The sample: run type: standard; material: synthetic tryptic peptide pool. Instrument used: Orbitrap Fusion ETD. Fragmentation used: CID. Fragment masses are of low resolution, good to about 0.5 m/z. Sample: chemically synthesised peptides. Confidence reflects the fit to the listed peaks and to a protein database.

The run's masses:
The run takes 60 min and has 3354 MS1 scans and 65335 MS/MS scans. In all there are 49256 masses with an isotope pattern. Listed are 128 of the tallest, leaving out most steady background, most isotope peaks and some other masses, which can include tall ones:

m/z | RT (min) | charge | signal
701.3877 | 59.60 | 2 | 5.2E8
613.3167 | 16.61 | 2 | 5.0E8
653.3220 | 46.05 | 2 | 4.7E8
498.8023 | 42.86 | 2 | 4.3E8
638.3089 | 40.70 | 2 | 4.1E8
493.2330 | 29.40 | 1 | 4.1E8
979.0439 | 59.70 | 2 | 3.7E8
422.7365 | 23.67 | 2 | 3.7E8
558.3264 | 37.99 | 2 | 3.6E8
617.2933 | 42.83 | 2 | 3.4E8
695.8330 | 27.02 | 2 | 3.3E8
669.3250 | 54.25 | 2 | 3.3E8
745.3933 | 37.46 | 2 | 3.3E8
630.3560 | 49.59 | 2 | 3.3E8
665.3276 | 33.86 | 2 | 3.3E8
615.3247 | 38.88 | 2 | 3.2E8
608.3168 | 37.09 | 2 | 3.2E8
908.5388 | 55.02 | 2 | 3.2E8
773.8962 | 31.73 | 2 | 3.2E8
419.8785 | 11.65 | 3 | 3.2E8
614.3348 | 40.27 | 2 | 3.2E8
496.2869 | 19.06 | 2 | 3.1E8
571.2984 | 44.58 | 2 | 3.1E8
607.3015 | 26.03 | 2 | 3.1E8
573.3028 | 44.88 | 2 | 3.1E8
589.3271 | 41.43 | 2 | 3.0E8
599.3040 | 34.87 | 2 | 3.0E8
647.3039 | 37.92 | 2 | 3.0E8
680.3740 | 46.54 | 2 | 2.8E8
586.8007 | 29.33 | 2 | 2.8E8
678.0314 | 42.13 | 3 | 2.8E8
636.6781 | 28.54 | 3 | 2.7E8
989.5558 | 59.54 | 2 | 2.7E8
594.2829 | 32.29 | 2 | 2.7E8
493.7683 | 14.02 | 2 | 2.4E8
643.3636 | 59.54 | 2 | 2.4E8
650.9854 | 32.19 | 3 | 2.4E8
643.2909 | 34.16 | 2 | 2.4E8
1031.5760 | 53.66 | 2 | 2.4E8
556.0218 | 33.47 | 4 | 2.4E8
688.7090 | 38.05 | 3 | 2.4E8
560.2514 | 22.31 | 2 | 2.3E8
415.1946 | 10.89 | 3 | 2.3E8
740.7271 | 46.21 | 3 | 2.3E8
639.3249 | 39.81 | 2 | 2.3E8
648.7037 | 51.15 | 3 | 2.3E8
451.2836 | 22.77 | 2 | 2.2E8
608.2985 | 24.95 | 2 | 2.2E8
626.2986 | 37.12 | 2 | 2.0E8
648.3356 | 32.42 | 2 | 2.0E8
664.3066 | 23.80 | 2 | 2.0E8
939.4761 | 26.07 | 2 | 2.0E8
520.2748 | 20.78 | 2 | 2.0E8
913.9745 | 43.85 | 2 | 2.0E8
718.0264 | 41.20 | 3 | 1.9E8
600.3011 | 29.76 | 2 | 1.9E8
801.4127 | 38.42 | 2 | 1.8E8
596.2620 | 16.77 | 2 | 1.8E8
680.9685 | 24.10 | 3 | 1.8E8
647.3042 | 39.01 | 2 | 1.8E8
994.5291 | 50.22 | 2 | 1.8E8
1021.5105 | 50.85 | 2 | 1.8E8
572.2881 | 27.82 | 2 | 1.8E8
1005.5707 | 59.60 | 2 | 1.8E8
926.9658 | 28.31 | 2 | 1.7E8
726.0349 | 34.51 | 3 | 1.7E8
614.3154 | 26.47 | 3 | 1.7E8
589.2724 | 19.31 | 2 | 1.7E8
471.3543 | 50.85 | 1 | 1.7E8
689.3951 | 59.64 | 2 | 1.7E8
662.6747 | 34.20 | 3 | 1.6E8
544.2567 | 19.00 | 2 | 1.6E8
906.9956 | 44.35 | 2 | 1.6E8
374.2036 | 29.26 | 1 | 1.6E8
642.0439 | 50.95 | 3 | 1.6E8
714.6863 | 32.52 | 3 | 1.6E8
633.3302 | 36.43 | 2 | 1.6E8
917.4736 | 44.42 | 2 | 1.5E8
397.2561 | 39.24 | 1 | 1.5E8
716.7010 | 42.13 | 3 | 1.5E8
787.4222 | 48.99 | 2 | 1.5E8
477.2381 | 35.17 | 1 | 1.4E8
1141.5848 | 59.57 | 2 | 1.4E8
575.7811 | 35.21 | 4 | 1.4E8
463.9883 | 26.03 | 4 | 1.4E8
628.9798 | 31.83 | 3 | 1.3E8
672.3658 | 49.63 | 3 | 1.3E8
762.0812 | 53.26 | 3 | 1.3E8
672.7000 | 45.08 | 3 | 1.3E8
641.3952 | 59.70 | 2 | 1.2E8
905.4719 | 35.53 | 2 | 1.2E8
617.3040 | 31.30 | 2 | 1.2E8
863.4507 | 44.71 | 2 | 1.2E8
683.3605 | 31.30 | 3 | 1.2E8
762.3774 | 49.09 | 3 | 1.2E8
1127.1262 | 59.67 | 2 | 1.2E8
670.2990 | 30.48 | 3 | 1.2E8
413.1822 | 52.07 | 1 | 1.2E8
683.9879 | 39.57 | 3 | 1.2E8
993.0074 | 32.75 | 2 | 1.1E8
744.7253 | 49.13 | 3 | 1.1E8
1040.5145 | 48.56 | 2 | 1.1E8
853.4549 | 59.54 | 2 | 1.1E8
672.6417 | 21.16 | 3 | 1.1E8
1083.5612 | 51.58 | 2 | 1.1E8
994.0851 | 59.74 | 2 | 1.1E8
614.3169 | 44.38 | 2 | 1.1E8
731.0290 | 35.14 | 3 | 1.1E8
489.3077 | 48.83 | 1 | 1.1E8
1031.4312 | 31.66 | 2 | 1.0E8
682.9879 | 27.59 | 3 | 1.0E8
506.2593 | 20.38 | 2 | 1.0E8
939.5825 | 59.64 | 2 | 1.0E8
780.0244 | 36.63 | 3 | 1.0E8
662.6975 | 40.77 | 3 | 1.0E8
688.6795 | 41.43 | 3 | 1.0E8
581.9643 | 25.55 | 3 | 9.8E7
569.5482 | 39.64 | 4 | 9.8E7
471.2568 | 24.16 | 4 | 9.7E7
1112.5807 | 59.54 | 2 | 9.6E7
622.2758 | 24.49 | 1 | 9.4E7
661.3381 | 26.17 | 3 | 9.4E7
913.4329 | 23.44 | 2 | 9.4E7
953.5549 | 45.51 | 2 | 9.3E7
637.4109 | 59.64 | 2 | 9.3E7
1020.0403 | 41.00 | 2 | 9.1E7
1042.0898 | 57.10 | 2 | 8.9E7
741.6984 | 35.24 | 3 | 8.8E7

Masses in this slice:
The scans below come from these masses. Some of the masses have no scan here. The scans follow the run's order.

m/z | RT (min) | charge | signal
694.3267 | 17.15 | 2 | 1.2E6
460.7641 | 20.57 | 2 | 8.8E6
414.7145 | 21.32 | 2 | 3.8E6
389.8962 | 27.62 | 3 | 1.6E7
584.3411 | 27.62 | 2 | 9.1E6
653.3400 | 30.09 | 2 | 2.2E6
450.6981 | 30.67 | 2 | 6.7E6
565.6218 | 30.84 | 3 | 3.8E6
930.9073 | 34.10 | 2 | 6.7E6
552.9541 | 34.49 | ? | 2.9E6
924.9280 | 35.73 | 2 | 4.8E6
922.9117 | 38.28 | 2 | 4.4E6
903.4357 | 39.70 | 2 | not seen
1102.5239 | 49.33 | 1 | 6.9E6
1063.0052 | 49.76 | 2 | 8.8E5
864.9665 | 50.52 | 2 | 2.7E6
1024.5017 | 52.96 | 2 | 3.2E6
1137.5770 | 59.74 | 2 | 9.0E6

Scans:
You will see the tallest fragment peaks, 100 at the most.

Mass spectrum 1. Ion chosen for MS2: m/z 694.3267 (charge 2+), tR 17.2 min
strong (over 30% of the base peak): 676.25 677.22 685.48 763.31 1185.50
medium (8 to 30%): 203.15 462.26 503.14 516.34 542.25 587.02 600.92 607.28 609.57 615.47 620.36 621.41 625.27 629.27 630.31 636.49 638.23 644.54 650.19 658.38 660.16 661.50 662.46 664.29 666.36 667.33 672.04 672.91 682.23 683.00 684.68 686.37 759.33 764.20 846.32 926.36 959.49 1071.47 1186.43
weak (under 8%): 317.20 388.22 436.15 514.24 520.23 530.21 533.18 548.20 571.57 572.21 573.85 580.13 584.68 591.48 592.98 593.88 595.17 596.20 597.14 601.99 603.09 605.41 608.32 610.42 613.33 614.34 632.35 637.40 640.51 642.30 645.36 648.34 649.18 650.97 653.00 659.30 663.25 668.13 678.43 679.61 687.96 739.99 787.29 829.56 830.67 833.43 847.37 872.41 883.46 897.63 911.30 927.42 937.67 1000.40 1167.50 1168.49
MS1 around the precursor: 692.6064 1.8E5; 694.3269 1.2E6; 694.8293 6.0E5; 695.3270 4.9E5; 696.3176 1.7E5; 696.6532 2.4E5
Suggested sequence: AAQGTLSDQQANPS
Conf.: 0.99
Peak annotations: y2 +PS (203.15); y3 +N (317.20); y4 +A (388.22); y5 +Q (516.34); y7 +DQ (759.33); y8 +S (846.32); y9 +L (959.49); b6 (542.25); b7 +S (629.27); b9 +DQ (872.41); b10 +Q (1000.40); b11 +A (1071.47); b12 +N (1185.50); b12-H2O (1167.50); b12-NH3 (1168.49); a6 (514.24); prec-H2O(2+) (685.48); y8+i (847.37); b12+i (1186.43)

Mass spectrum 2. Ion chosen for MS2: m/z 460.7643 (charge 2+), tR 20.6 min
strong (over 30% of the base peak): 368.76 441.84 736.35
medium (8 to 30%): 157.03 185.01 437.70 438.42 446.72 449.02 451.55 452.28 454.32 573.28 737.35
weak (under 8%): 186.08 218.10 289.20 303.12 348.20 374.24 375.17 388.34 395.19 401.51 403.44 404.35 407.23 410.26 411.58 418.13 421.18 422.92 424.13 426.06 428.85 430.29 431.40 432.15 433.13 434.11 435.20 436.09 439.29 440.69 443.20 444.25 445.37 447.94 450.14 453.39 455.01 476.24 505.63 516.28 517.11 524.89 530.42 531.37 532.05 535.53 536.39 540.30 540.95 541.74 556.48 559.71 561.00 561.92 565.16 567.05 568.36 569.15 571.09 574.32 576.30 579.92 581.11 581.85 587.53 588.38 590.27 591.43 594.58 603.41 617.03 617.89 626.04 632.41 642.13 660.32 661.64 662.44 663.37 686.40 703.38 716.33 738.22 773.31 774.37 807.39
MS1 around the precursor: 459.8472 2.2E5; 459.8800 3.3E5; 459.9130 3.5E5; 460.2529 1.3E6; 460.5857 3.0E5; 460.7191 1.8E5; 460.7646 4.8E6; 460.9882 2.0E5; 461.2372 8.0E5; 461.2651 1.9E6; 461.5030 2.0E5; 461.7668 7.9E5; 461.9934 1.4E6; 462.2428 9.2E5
Suggested sequence: LAYGQVAAK
Conf.: 0.99
Peak annotations: y2 +AK (218.10); y3 +A (289.20); y6 +GQV (573.28); y7 +Y (736.35); y7(2+) (368.76); y8 +A (807.39); b2 +LA (185.01); b3 +Y (348.20); b7 (703.38); b8 +A (774.37); a2 (157.03); prec-H2O(2+) (451.55); y6+i (574.32); y7+i (737.35)

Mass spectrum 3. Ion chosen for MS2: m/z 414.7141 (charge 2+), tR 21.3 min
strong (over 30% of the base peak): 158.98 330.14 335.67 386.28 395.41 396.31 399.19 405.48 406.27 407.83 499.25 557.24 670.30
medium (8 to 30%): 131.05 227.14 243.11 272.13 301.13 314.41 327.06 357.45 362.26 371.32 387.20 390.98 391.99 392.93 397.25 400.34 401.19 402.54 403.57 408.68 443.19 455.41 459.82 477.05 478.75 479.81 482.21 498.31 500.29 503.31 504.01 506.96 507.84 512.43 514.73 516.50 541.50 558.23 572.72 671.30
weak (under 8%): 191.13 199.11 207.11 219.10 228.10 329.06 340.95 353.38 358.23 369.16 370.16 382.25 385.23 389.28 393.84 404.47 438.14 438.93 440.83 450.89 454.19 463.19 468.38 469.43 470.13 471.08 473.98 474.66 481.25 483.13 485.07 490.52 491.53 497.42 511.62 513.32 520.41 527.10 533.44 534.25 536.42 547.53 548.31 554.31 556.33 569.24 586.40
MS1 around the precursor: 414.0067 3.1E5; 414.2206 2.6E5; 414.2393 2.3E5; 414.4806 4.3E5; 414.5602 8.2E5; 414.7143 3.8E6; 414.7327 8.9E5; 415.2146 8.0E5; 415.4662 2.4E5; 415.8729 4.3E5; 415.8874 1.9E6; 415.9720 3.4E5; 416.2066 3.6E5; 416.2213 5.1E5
Suggested sequence: SALNLSHS
Conf.: 0.99
Peak annotations: y2 +HS (243.11); y3 +S (330.14); y4 +L (443.19); y5 +N (557.24); y6 +L (670.30); y6(2+) (335.67); y7(2+) +A (371.32); b2 +SA (158.98); b3 +L (272.13); b4 +N (386.28); b5 +L (499.25); b4-NH3 (369.16); b5-H2O (481.25); b5-NH3 (482.21); b6-NH3 (569.24); a2 (131.05); prec-H2O(2+) (405.48); b4+i (387.20); b5+i (500.29); y5+i (558.23); y6+i (671.30)

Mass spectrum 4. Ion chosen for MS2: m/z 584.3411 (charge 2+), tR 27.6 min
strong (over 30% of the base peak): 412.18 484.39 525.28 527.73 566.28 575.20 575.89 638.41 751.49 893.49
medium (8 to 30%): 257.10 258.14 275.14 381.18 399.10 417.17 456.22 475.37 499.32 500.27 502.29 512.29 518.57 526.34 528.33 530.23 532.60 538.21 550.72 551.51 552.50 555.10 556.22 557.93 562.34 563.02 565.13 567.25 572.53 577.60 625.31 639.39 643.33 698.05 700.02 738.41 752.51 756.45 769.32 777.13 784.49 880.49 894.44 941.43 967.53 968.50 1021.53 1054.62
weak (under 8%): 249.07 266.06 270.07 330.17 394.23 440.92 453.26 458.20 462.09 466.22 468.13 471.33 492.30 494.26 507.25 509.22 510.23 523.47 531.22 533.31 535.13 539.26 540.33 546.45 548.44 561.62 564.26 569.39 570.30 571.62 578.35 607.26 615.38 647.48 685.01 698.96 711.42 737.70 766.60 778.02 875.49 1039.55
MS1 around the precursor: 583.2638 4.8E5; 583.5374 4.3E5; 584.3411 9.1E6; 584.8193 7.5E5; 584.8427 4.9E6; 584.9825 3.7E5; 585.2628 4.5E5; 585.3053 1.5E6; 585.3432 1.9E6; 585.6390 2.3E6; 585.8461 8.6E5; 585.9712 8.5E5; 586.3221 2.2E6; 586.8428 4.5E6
Suggested sequence: LSSELLLHQK
Conf.: 0.99
Peak annotations: y2 +QK (275.14); y3 +H (412.18); y4 +L (525.28); y5 +L (638.41); y6 +L (751.49); y7 +E (880.49); y8 +S (967.53); y8(2+) (484.39); y9 +S (1054.62); y9(2+) (527.73); b4 (417.17); b5 +L (530.23); b6 +L (643.33); b7 +L (756.45); b8 +H (893.49); b9 +Q (1021.53); y2-H2O (257.10); y2-NH3 (258.14); y3-H2O (394.23); y4-H2O (507.25); b3-H2O (270.07); b4-H2O (399.10); b5-H2O (512.29); b6-H2O (625.31); b7-H2O (738.41); b8-H2O (875.49); a6 (615.38); prec-H2O(2+) (575.20); y4+i (526.34); b5+i (531.22); y5+i (639.39); y6+i (752.51); b8+i (894.44); y8+i (968.50)

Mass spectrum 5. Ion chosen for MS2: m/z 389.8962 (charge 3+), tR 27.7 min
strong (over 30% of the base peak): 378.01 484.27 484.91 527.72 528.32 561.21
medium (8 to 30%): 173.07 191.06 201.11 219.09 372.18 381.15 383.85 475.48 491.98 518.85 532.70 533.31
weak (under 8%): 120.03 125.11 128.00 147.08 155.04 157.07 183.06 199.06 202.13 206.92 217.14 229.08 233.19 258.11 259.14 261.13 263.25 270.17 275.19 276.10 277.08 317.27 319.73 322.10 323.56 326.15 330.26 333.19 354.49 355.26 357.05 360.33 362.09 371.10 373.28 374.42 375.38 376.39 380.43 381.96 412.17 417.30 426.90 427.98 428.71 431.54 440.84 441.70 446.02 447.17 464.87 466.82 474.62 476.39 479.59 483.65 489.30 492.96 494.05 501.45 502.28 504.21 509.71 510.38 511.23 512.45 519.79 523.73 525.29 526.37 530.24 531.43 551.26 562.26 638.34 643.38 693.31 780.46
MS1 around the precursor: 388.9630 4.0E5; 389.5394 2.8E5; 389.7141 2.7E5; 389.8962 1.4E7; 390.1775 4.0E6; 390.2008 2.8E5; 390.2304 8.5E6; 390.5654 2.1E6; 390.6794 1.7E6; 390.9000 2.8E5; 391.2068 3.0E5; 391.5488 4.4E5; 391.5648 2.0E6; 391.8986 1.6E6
The same neutral mass as scan 4, at another charge and at about the same time. The peaks in common include scan 4's b5, y2, y3, y4, y8(2+) and y9(2+).
Suggested sequence: LSSELLLHQK
Conf.: 0.99
Peak annotations: y2 +QK (275.19); y3 +H (412.17); y4 +L (525.29); y6(2+) +LL (376.39); y7(2+) +E (440.84); y8(2+) +S (484.27); y9(2+) +S (527.72); b2 +LS (201.11); b5 +SEL (530.24); y8-H2O(2+) (475.48); y9-H2O(2+) (518.85); b2-H2O (183.06); a2 (173.07); prec-H2O(3+) (383.85); y4+i (526.37); b5+i (531.43)

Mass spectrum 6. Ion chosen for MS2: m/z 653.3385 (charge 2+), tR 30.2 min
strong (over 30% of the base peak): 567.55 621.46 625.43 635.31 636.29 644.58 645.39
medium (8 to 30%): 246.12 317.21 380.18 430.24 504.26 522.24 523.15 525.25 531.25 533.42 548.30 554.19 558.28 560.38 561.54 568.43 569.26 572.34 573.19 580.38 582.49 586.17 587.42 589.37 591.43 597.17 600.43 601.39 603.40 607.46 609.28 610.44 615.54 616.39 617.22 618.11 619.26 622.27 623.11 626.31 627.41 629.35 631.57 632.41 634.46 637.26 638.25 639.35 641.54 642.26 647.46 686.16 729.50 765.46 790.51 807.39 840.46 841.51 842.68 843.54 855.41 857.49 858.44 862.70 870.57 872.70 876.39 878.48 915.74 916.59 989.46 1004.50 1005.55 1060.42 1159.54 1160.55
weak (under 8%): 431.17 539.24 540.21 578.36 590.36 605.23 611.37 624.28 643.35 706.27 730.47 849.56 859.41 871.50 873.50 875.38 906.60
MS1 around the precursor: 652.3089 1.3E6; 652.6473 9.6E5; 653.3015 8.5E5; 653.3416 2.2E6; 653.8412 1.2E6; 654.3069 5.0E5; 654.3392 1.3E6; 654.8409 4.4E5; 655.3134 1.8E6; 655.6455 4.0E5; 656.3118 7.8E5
Suggested sequence: TAEM(+15.99)QEGLLAVK
Conf.: 0.99
Peak annotations: y2 +VK (246.12); y3 +A (317.21); y4 +L (430.24); y6 +GL (600.43); y7 +E (729.50); y8 +Q (857.49); y9 +M(+15.99) (1004.50); y10(2+) +E (567.55); b6 (706.27); b8 +GL (876.39); b9 +L (989.46); b10 +A (1060.42); b11 +V (1159.54); y8-NH3 (840.46); prec-H2O(2+) (644.58); y7+i (730.47); b11+i (1160.55)

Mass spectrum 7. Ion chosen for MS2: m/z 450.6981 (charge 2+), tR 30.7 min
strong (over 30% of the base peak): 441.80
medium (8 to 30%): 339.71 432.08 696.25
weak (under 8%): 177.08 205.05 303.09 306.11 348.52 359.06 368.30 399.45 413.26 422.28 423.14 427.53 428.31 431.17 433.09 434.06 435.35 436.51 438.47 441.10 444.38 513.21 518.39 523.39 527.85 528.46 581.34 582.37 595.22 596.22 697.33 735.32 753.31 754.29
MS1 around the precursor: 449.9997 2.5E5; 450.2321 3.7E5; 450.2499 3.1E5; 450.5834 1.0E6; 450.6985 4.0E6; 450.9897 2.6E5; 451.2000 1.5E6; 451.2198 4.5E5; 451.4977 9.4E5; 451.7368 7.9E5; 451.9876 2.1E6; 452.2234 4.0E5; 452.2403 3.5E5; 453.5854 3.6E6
Suggested sequence: FGTYEHF
Conf.: 0.99
Peak annotations: y3 +EHF (432.08); y4 +Y (595.22); y5 +T (696.25); y6 +G (753.31); b2 +FG (205.05); b3 +T (306.11); y5-H2O(2+) (339.71); prec-H2O(2+) (441.80); y4+i (596.22); y5+i (697.33); y6+i (754.29)

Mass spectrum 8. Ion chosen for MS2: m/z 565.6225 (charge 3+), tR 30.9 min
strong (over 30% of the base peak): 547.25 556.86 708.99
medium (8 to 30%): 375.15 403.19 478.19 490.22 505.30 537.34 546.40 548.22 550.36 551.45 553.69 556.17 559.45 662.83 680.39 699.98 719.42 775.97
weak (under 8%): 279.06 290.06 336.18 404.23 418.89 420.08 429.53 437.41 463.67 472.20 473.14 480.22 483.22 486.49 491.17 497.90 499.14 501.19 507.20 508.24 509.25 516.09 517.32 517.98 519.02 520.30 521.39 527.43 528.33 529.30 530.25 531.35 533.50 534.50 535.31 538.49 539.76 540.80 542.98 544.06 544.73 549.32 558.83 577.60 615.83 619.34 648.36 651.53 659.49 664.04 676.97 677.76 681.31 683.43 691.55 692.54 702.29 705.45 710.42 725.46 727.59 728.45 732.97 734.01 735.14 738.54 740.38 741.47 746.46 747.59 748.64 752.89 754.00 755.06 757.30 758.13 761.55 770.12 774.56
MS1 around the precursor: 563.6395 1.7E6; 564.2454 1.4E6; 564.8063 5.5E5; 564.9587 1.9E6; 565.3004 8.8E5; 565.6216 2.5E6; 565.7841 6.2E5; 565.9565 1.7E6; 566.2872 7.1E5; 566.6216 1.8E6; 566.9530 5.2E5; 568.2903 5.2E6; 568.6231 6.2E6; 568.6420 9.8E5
Suggested sequence: GSLISHQLVHTGEGPY
Conf.: 0.99
Peak annotations: y3 +GPY (336.18); y12(2+) (662.83); y13(2+) +I (719.42); y14(2+) +L (775.97); b13(2+) (680.39); b14(2+) +G (708.99); b14-H2O(2+) (699.98)

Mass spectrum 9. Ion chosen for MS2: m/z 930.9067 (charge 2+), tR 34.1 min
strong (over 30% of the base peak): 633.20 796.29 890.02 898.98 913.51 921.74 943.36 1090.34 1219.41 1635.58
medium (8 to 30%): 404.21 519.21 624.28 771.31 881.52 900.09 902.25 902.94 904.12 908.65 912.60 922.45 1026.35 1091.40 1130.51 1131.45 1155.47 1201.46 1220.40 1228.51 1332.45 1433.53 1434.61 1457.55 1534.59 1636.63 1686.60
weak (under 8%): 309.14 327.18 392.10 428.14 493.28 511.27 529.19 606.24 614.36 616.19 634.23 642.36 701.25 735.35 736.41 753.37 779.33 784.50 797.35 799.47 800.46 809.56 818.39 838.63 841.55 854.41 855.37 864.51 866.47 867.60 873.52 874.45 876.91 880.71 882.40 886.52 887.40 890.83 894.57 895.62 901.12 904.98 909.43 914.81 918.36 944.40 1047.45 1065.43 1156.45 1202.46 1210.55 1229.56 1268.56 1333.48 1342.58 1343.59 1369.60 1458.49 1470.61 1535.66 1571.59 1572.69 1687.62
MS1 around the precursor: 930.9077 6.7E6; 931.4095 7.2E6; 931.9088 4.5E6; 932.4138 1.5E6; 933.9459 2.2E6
Suggested sequence: PQTTTLEM(+15.99)FYNDNDR
Conf.: 0.99
Peak annotations: y3 +NDR (404.21); y4 +D (519.21); y5 +N (633.20); y6 +Y (796.29); y7 +F (943.36); y8 +M(+15.99) (1090.34); y9 +E (1219.41); y10 +L (1332.45); y11 +T (1433.53); y12 +T (1534.59); y13 +T (1635.58); y13(2+) (818.39); b3 +PQT (327.18); b4 +T (428.14); b5 +T (529.19); b6 +L (642.36); b7 +E (771.31); b8 +M(+15.99) (918.36); b9 +F (1065.43); b10 +Y (1228.51); b11 +N (1342.58); b12 +D (1457.55); b13 +N (1571.59); b14 +D (1686.60); y5-NH3 (616.19); y6-NH3 (779.33); y9-H2O (1201.46); b3-H2O (309.14); b5-H2O (511.27); b6-H2O (624.28); b7-H2O (753.37); b9-H2O (1047.45); b10-H2O (1210.55); a6 (614.36); prec-H2O(2+) (921.74); y5+i (634.23); y6+i (797.35); y7+i (944.40); y8+i (1091.40); y9+i (1220.40); b10+i (1229.56); y10+i (1333.48); b11+i (1343.59); y11+i (1434.61); b12+i (1458.49); y12+i (1535.66); b13+i (1572.69); y13+i (1636.63); b14+i (1687.62)

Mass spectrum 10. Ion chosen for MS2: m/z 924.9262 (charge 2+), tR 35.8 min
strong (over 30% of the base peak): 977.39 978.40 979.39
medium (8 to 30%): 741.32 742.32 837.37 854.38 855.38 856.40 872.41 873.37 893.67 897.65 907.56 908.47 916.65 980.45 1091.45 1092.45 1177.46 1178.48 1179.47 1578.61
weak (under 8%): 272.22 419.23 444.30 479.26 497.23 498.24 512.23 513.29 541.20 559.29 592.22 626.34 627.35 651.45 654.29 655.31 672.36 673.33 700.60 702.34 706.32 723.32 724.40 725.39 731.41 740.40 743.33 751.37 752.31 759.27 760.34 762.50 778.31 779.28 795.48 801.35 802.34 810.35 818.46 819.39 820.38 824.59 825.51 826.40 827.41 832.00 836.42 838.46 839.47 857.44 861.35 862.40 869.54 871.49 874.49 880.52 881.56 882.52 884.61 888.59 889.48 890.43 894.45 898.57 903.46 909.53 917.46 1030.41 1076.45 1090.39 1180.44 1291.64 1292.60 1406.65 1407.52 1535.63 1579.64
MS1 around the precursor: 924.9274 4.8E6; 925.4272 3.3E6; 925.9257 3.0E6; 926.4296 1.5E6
Suggested sequence: NSIEDISLPEC(+57.02)TAM(+15.99)PR
Conf.: 0.99
Peak annotations: y2 +PR (272.22); y3 +M(+15.99) (419.23); y6 +C(+57.02)TA (751.37); y7 +E (880.52); y8 +P (977.39); y9 +L (1090.39); y10 +S (1177.46); b4 (444.30); b5 +D (559.29); b6 +I (672.36); b7 +S (759.27); b8 +L (872.41); b5-H2O (541.20); b6-H2O (654.29); b6-NH3 (655.31); b7-H2O (741.32); b8-H2O (854.38); b8-NH3 (855.38); a7 (731.41); b8-NH3+i (856.40)

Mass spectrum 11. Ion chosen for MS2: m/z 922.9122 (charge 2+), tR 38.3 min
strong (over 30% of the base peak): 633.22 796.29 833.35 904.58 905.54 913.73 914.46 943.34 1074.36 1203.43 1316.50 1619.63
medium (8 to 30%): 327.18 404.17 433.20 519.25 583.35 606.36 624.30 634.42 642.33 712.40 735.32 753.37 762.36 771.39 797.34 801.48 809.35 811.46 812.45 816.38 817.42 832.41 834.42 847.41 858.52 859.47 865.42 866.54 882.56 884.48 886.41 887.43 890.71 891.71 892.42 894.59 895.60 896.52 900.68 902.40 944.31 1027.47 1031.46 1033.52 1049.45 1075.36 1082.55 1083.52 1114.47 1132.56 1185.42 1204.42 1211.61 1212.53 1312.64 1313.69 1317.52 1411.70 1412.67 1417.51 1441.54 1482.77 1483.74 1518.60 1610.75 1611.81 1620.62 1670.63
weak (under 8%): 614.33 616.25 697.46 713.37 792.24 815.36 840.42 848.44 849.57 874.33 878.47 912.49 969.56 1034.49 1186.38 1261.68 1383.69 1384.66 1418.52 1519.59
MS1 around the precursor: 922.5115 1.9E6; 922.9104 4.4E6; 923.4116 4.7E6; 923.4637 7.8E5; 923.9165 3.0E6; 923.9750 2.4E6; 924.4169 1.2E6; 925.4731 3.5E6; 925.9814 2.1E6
Against scan 9, this peptide measures about 15.99 Da lighter. Recurring here: scan 9's b3, b6, b7, y3, y4, y5, y6 and y7. Moved by the same mass: that scan's b8 to 902.40, b9 to 1049.45, b12 to 1441.54, b14 to 1670.63, y8 to 1074.36.
Suggested sequence: PQTTTLEMFYNDNDR
Conf.: 0.99
Peak annotations: y3 +NDR (404.17); y4 +D (519.25); y5 +N (633.22); y6 +Y (796.29); y7 +F (943.34); y8 +M (1074.36); y9 +E (1203.43); y10 +L (1316.50); y11 +T (1417.51); y12 +T (1518.60); y13 +T (1619.63); b3 +PQT (327.18); b6 +TTL (642.33); b7 +E (771.39); b8 +M (902.40); b9 +F (1049.45); b12 +YND (1441.54); b14 +ND (1670.63); y5-NH3 (616.25); y9-H2O (1185.42); b6-H2O (624.30); b7-H2O (753.37); b9-H2O (1031.46); a6 (614.33); prec-H2O(2+) (913.73); y5+i (634.42); y6+i (797.34); y7+i (944.31); y8+i (1075.36); y9+i (1204.42); y10+i (1317.52); y11+i (1418.52); y12+i (1519.59); y13+i (1620.62)

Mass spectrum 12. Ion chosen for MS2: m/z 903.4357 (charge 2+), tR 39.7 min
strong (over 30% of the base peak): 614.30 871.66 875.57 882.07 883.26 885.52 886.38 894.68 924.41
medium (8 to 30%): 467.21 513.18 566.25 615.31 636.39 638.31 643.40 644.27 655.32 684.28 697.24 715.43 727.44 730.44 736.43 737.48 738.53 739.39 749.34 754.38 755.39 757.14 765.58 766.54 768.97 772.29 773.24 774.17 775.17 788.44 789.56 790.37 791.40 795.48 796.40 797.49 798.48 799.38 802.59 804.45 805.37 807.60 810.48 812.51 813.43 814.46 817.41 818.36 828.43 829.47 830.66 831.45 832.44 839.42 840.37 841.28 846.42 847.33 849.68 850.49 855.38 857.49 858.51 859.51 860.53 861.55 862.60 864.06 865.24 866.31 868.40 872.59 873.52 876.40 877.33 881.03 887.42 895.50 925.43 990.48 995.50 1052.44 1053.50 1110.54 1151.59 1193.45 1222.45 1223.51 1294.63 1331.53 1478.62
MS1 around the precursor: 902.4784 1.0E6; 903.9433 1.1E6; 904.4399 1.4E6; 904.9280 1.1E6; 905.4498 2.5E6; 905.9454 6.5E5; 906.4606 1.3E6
Suggested sequence: EQNLVAVQC(+57.02)QGHIFY
Conf.: 0.99
Peak annotations: y5 (636.39); y7 +C(+57.02)Q (924.41); y8 +Q (1052.44); y9 +V (1151.59); y10 +A (1222.45); b6 (655.32); b7 +V (754.38); b4-H2O (467.21); b5-H2O (566.25); b6-NH3 (638.31); b7-H2O (736.43); prec-H2O(2+) (894.68); y7+i (925.43); y8+i (1053.50); y10+i (1223.51)

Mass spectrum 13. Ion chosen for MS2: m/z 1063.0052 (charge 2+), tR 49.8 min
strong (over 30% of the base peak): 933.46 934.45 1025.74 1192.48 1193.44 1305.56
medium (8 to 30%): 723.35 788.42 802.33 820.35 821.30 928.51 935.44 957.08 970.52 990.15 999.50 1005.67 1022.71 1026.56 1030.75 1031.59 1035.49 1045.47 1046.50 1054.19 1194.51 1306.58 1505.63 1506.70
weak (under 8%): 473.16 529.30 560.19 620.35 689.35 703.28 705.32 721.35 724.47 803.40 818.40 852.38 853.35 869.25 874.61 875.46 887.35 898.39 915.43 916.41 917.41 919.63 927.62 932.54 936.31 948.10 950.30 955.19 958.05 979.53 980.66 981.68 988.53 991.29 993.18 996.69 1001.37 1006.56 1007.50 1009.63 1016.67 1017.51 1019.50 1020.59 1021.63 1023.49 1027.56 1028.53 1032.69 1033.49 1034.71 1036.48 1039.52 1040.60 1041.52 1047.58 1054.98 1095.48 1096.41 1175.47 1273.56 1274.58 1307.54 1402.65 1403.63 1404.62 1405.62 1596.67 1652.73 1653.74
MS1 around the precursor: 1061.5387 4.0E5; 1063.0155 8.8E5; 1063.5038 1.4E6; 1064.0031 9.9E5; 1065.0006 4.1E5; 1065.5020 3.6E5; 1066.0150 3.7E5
Suggested sequence: DPPYFTVLPGWEYRQEAG
Conf.: 0.99
Peak annotations: y5 (560.19); y6 +Y (723.35); y7 +E (852.38); y9 +GW (1095.48); y10 +P (1192.48); y11 +L (1305.56); y12 +V (1404.62); y13 +T (1505.63); y14 +F (1652.73); y16(2+) +PY (957.08); y17(2+) +P (1005.67); b4 (473.16); b5 +F (620.35); b6 +T (721.35); b7 +V (820.35); b8 +L (933.46); b11 +PGW (1273.56); b12 +E (1402.65); b16(2+) (990.15); b17(2+) +A (1025.74); y6-H2O (705.32); y10-NH3 (1175.47); b6-H2O (703.28); b7-H2O (802.33); b8-H2O (915.43); prec-H2O(2+) (1054.19); y6+i (724.47); b7-H2O+i (803.40); b7+i (821.30); y7+i (853.35); b8-H2O+i (916.41); b8+i (934.45); y9+i (1096.41); y10+i (1193.44); b11+i (1274.58); y11+i (1306.58); b12+i (1403.63); y12+i (1405.62); y13+i (1506.70); y14+i (1653.74)

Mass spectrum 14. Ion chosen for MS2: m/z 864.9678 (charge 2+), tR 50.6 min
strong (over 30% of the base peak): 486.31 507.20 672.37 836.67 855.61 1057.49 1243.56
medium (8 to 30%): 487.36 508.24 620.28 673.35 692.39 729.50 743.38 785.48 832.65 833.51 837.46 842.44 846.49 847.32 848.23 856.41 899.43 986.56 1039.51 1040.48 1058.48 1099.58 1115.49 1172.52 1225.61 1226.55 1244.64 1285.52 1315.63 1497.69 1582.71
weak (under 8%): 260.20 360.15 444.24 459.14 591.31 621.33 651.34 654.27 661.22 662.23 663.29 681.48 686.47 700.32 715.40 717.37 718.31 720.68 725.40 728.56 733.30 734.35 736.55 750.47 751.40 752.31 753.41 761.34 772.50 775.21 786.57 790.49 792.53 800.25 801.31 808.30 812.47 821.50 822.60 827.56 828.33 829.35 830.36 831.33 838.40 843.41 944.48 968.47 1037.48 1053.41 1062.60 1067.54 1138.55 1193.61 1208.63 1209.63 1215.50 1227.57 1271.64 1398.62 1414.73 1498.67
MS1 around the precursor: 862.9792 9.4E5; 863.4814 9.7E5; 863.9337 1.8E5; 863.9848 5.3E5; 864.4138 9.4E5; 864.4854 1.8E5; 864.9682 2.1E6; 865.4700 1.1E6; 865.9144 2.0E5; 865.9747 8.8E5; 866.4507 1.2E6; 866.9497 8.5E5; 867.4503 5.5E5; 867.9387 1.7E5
Suggested sequence: SQVVSELSNIWPELK
Conf.: 0.90
Peak annotations: y2 +LK (260.20); y4 +PE (486.31); y5 +W (672.37); y6 +I (785.48); y7 +N (899.43); y8 +S (986.56); y9 +L (1099.58); y11 +SE (1315.63); y12 +V (1414.73); y14(2+) +QV (821.50); b7 (743.38); b8 +S (830.36); b9 +N (944.48); b10 +I (1057.49); b11 +W (1243.56); b14 +PEL (1582.71); y5-H2O (654.27); y8-H2O (968.47); b7-H2O (725.40); b10-H2O (1039.51); b10-NH3 (1040.48); b11-H2O (1225.61); a7 (715.40); prec-H2O(2+) (855.61); y4+i (487.36); y5+i (673.35); y6+i (786.57); b10+i (1058.48); b11+i (1244.64)

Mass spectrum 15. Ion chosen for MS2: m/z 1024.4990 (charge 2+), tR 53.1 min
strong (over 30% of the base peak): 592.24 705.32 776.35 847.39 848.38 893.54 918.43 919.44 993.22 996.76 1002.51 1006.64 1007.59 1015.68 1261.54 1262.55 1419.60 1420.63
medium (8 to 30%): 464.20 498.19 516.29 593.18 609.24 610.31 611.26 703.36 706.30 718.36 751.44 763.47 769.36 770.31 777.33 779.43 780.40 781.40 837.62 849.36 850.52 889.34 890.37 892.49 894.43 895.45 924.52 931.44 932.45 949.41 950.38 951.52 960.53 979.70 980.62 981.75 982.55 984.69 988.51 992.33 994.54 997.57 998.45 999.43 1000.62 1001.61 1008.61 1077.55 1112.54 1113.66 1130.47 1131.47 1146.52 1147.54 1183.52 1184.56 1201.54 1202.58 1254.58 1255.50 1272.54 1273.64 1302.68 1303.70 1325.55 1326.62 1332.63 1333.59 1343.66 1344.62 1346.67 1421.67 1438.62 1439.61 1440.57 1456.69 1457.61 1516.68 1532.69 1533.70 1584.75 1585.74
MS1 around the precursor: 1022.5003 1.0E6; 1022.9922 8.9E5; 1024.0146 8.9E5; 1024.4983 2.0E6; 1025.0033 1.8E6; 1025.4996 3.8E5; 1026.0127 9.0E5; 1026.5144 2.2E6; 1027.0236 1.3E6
Suggested sequence: SITDVLSADDIAAALQEC(+57.02)R
Conf.: 0.99
Peak annotations: y3 +EC(+57.02)R (464.20); y4 +Q (592.24); y5 +L (705.32); y6 +A (776.35); y7 +A (847.39); y8 +A (918.43); y10 +DI (1146.52); y11 +D (1261.54); y12 +A (1332.63); y13 +S (1419.60); y14 +L (1532.69); y17(2+) +TDV (924.52); b5 (516.29); b11 (1130.47); b12 +A (1201.54); b13 +A (1272.54); b14 +A (1343.66); b15 +L (1456.69); b16 +Q (1584.75); b5-H2O (498.19); b6-H2O (611.26); b8-H2O (769.36); b10-H2O (999.43); b11-H2O (1112.54); b12-H2O (1183.52); b13-H2O (1254.58); prec-H2O(2+) (1015.68); y4+i (593.18); y5+i (706.30); b8-H2O+i (770.31); y6+i (777.33); y7+i (848.38); y8+i (919.44); b11+i (1131.47); y10+i (1147.54); b12-H2O+i (1184.56); b12+i (1202.58); b13-H2O+i (1255.50); y11+i (1262.55); b13+i (1273.64); y13+i (1420.63); b15+i (1457.61); y14+i (1533.70); b16+i (1585.74)

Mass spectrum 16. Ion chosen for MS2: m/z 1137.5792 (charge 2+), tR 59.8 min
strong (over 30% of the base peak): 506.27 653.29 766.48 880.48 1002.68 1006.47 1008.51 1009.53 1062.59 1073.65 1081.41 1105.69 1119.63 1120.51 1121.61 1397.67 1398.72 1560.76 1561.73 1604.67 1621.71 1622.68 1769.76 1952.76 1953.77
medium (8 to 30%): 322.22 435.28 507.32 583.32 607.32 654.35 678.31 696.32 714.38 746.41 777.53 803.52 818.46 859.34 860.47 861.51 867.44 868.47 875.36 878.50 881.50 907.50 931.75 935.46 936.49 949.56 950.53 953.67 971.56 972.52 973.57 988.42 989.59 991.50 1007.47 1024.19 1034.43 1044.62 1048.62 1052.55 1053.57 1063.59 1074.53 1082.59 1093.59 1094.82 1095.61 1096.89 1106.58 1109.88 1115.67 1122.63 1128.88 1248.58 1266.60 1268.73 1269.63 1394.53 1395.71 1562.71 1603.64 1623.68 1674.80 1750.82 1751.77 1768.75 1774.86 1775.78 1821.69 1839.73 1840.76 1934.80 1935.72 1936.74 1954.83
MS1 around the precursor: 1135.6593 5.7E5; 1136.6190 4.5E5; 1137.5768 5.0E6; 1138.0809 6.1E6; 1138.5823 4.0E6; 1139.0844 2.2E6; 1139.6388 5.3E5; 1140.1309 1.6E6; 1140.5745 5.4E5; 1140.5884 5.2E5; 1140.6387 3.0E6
Suggested sequence: EDAALTIYEM(+15.99)LQNIFAIFR
Conf.: 0.99
Peak annotations: y2 +FR (322.22); y3 +I (435.28); y4 +A (506.27); y5 +F (653.29); y6 +I (766.48); y7 +N (880.48); y8 +Q (1008.51); y9 +L (1121.61); y10 +M(+15.99) (1268.73); y11 +E (1397.67); y12 +Y (1560.76); y14 +TI (1774.86); b7 (714.38); b9 +YE (1006.47); b11 +M(+15.99)L (1266.60); b12 +Q (1394.53); b14 +NI (1621.71); b15 +F (1768.75); b16 +A (1839.73); y8-NH3 (991.50); b6-H2O (583.32); b7-H2O (696.32); b8-H2O (859.34); b9-H2O (988.42); b11-H2O (1248.58); b14-H2O (1603.64); b15-H2O (1750.82); b15-NH3 (1751.77); y4+i (507.32); y5+i (654.35); b8-H2O+i (860.47); y7+i (881.50); b9-H2O+i (989.59); b9+i (1007.47); y8+i (1009.53); y9+i (1122.63); y10+i (1269.63); b12+i (1395.71); y11+i (1398.72); y12+i (1561.73); b14-H2O+i (1604.67); b14+i (1622.68); b15+i (1769.76); y14+i (1775.78); b16+i (1840.76)

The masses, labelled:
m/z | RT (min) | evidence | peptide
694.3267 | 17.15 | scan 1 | AAQGTLSDQQANPS
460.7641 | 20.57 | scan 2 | LAYGQVAAK
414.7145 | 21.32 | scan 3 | SALNLSHS
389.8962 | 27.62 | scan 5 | LSSELLLHQK
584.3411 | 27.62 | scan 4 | LSSELLLHQK
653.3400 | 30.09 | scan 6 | TAEM(+15.99)QEGLLAVK
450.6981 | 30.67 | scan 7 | FGTYEHF
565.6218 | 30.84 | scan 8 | GSLISHQLVHTGEGPY
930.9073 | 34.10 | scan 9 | PQTTTLEM(+15.99)FYNDNDR
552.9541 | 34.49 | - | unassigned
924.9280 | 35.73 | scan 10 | NSIEDISLPEC(+57.02)TAM(+15.99)PR
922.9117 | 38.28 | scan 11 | PQTTTLEMFYNDNDR
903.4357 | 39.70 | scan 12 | EQNLVAVQC(+57.02)QGHIFY
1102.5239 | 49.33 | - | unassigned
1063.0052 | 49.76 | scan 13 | DPPYFTVLPGWEYRQEAG
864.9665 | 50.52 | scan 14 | SQVVSELSNIWPELK
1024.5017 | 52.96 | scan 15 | SITDVLSADDIAAALQEC(+57.02)R
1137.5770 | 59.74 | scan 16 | EDAALTIYEM(+15.99)LQNIFAIFR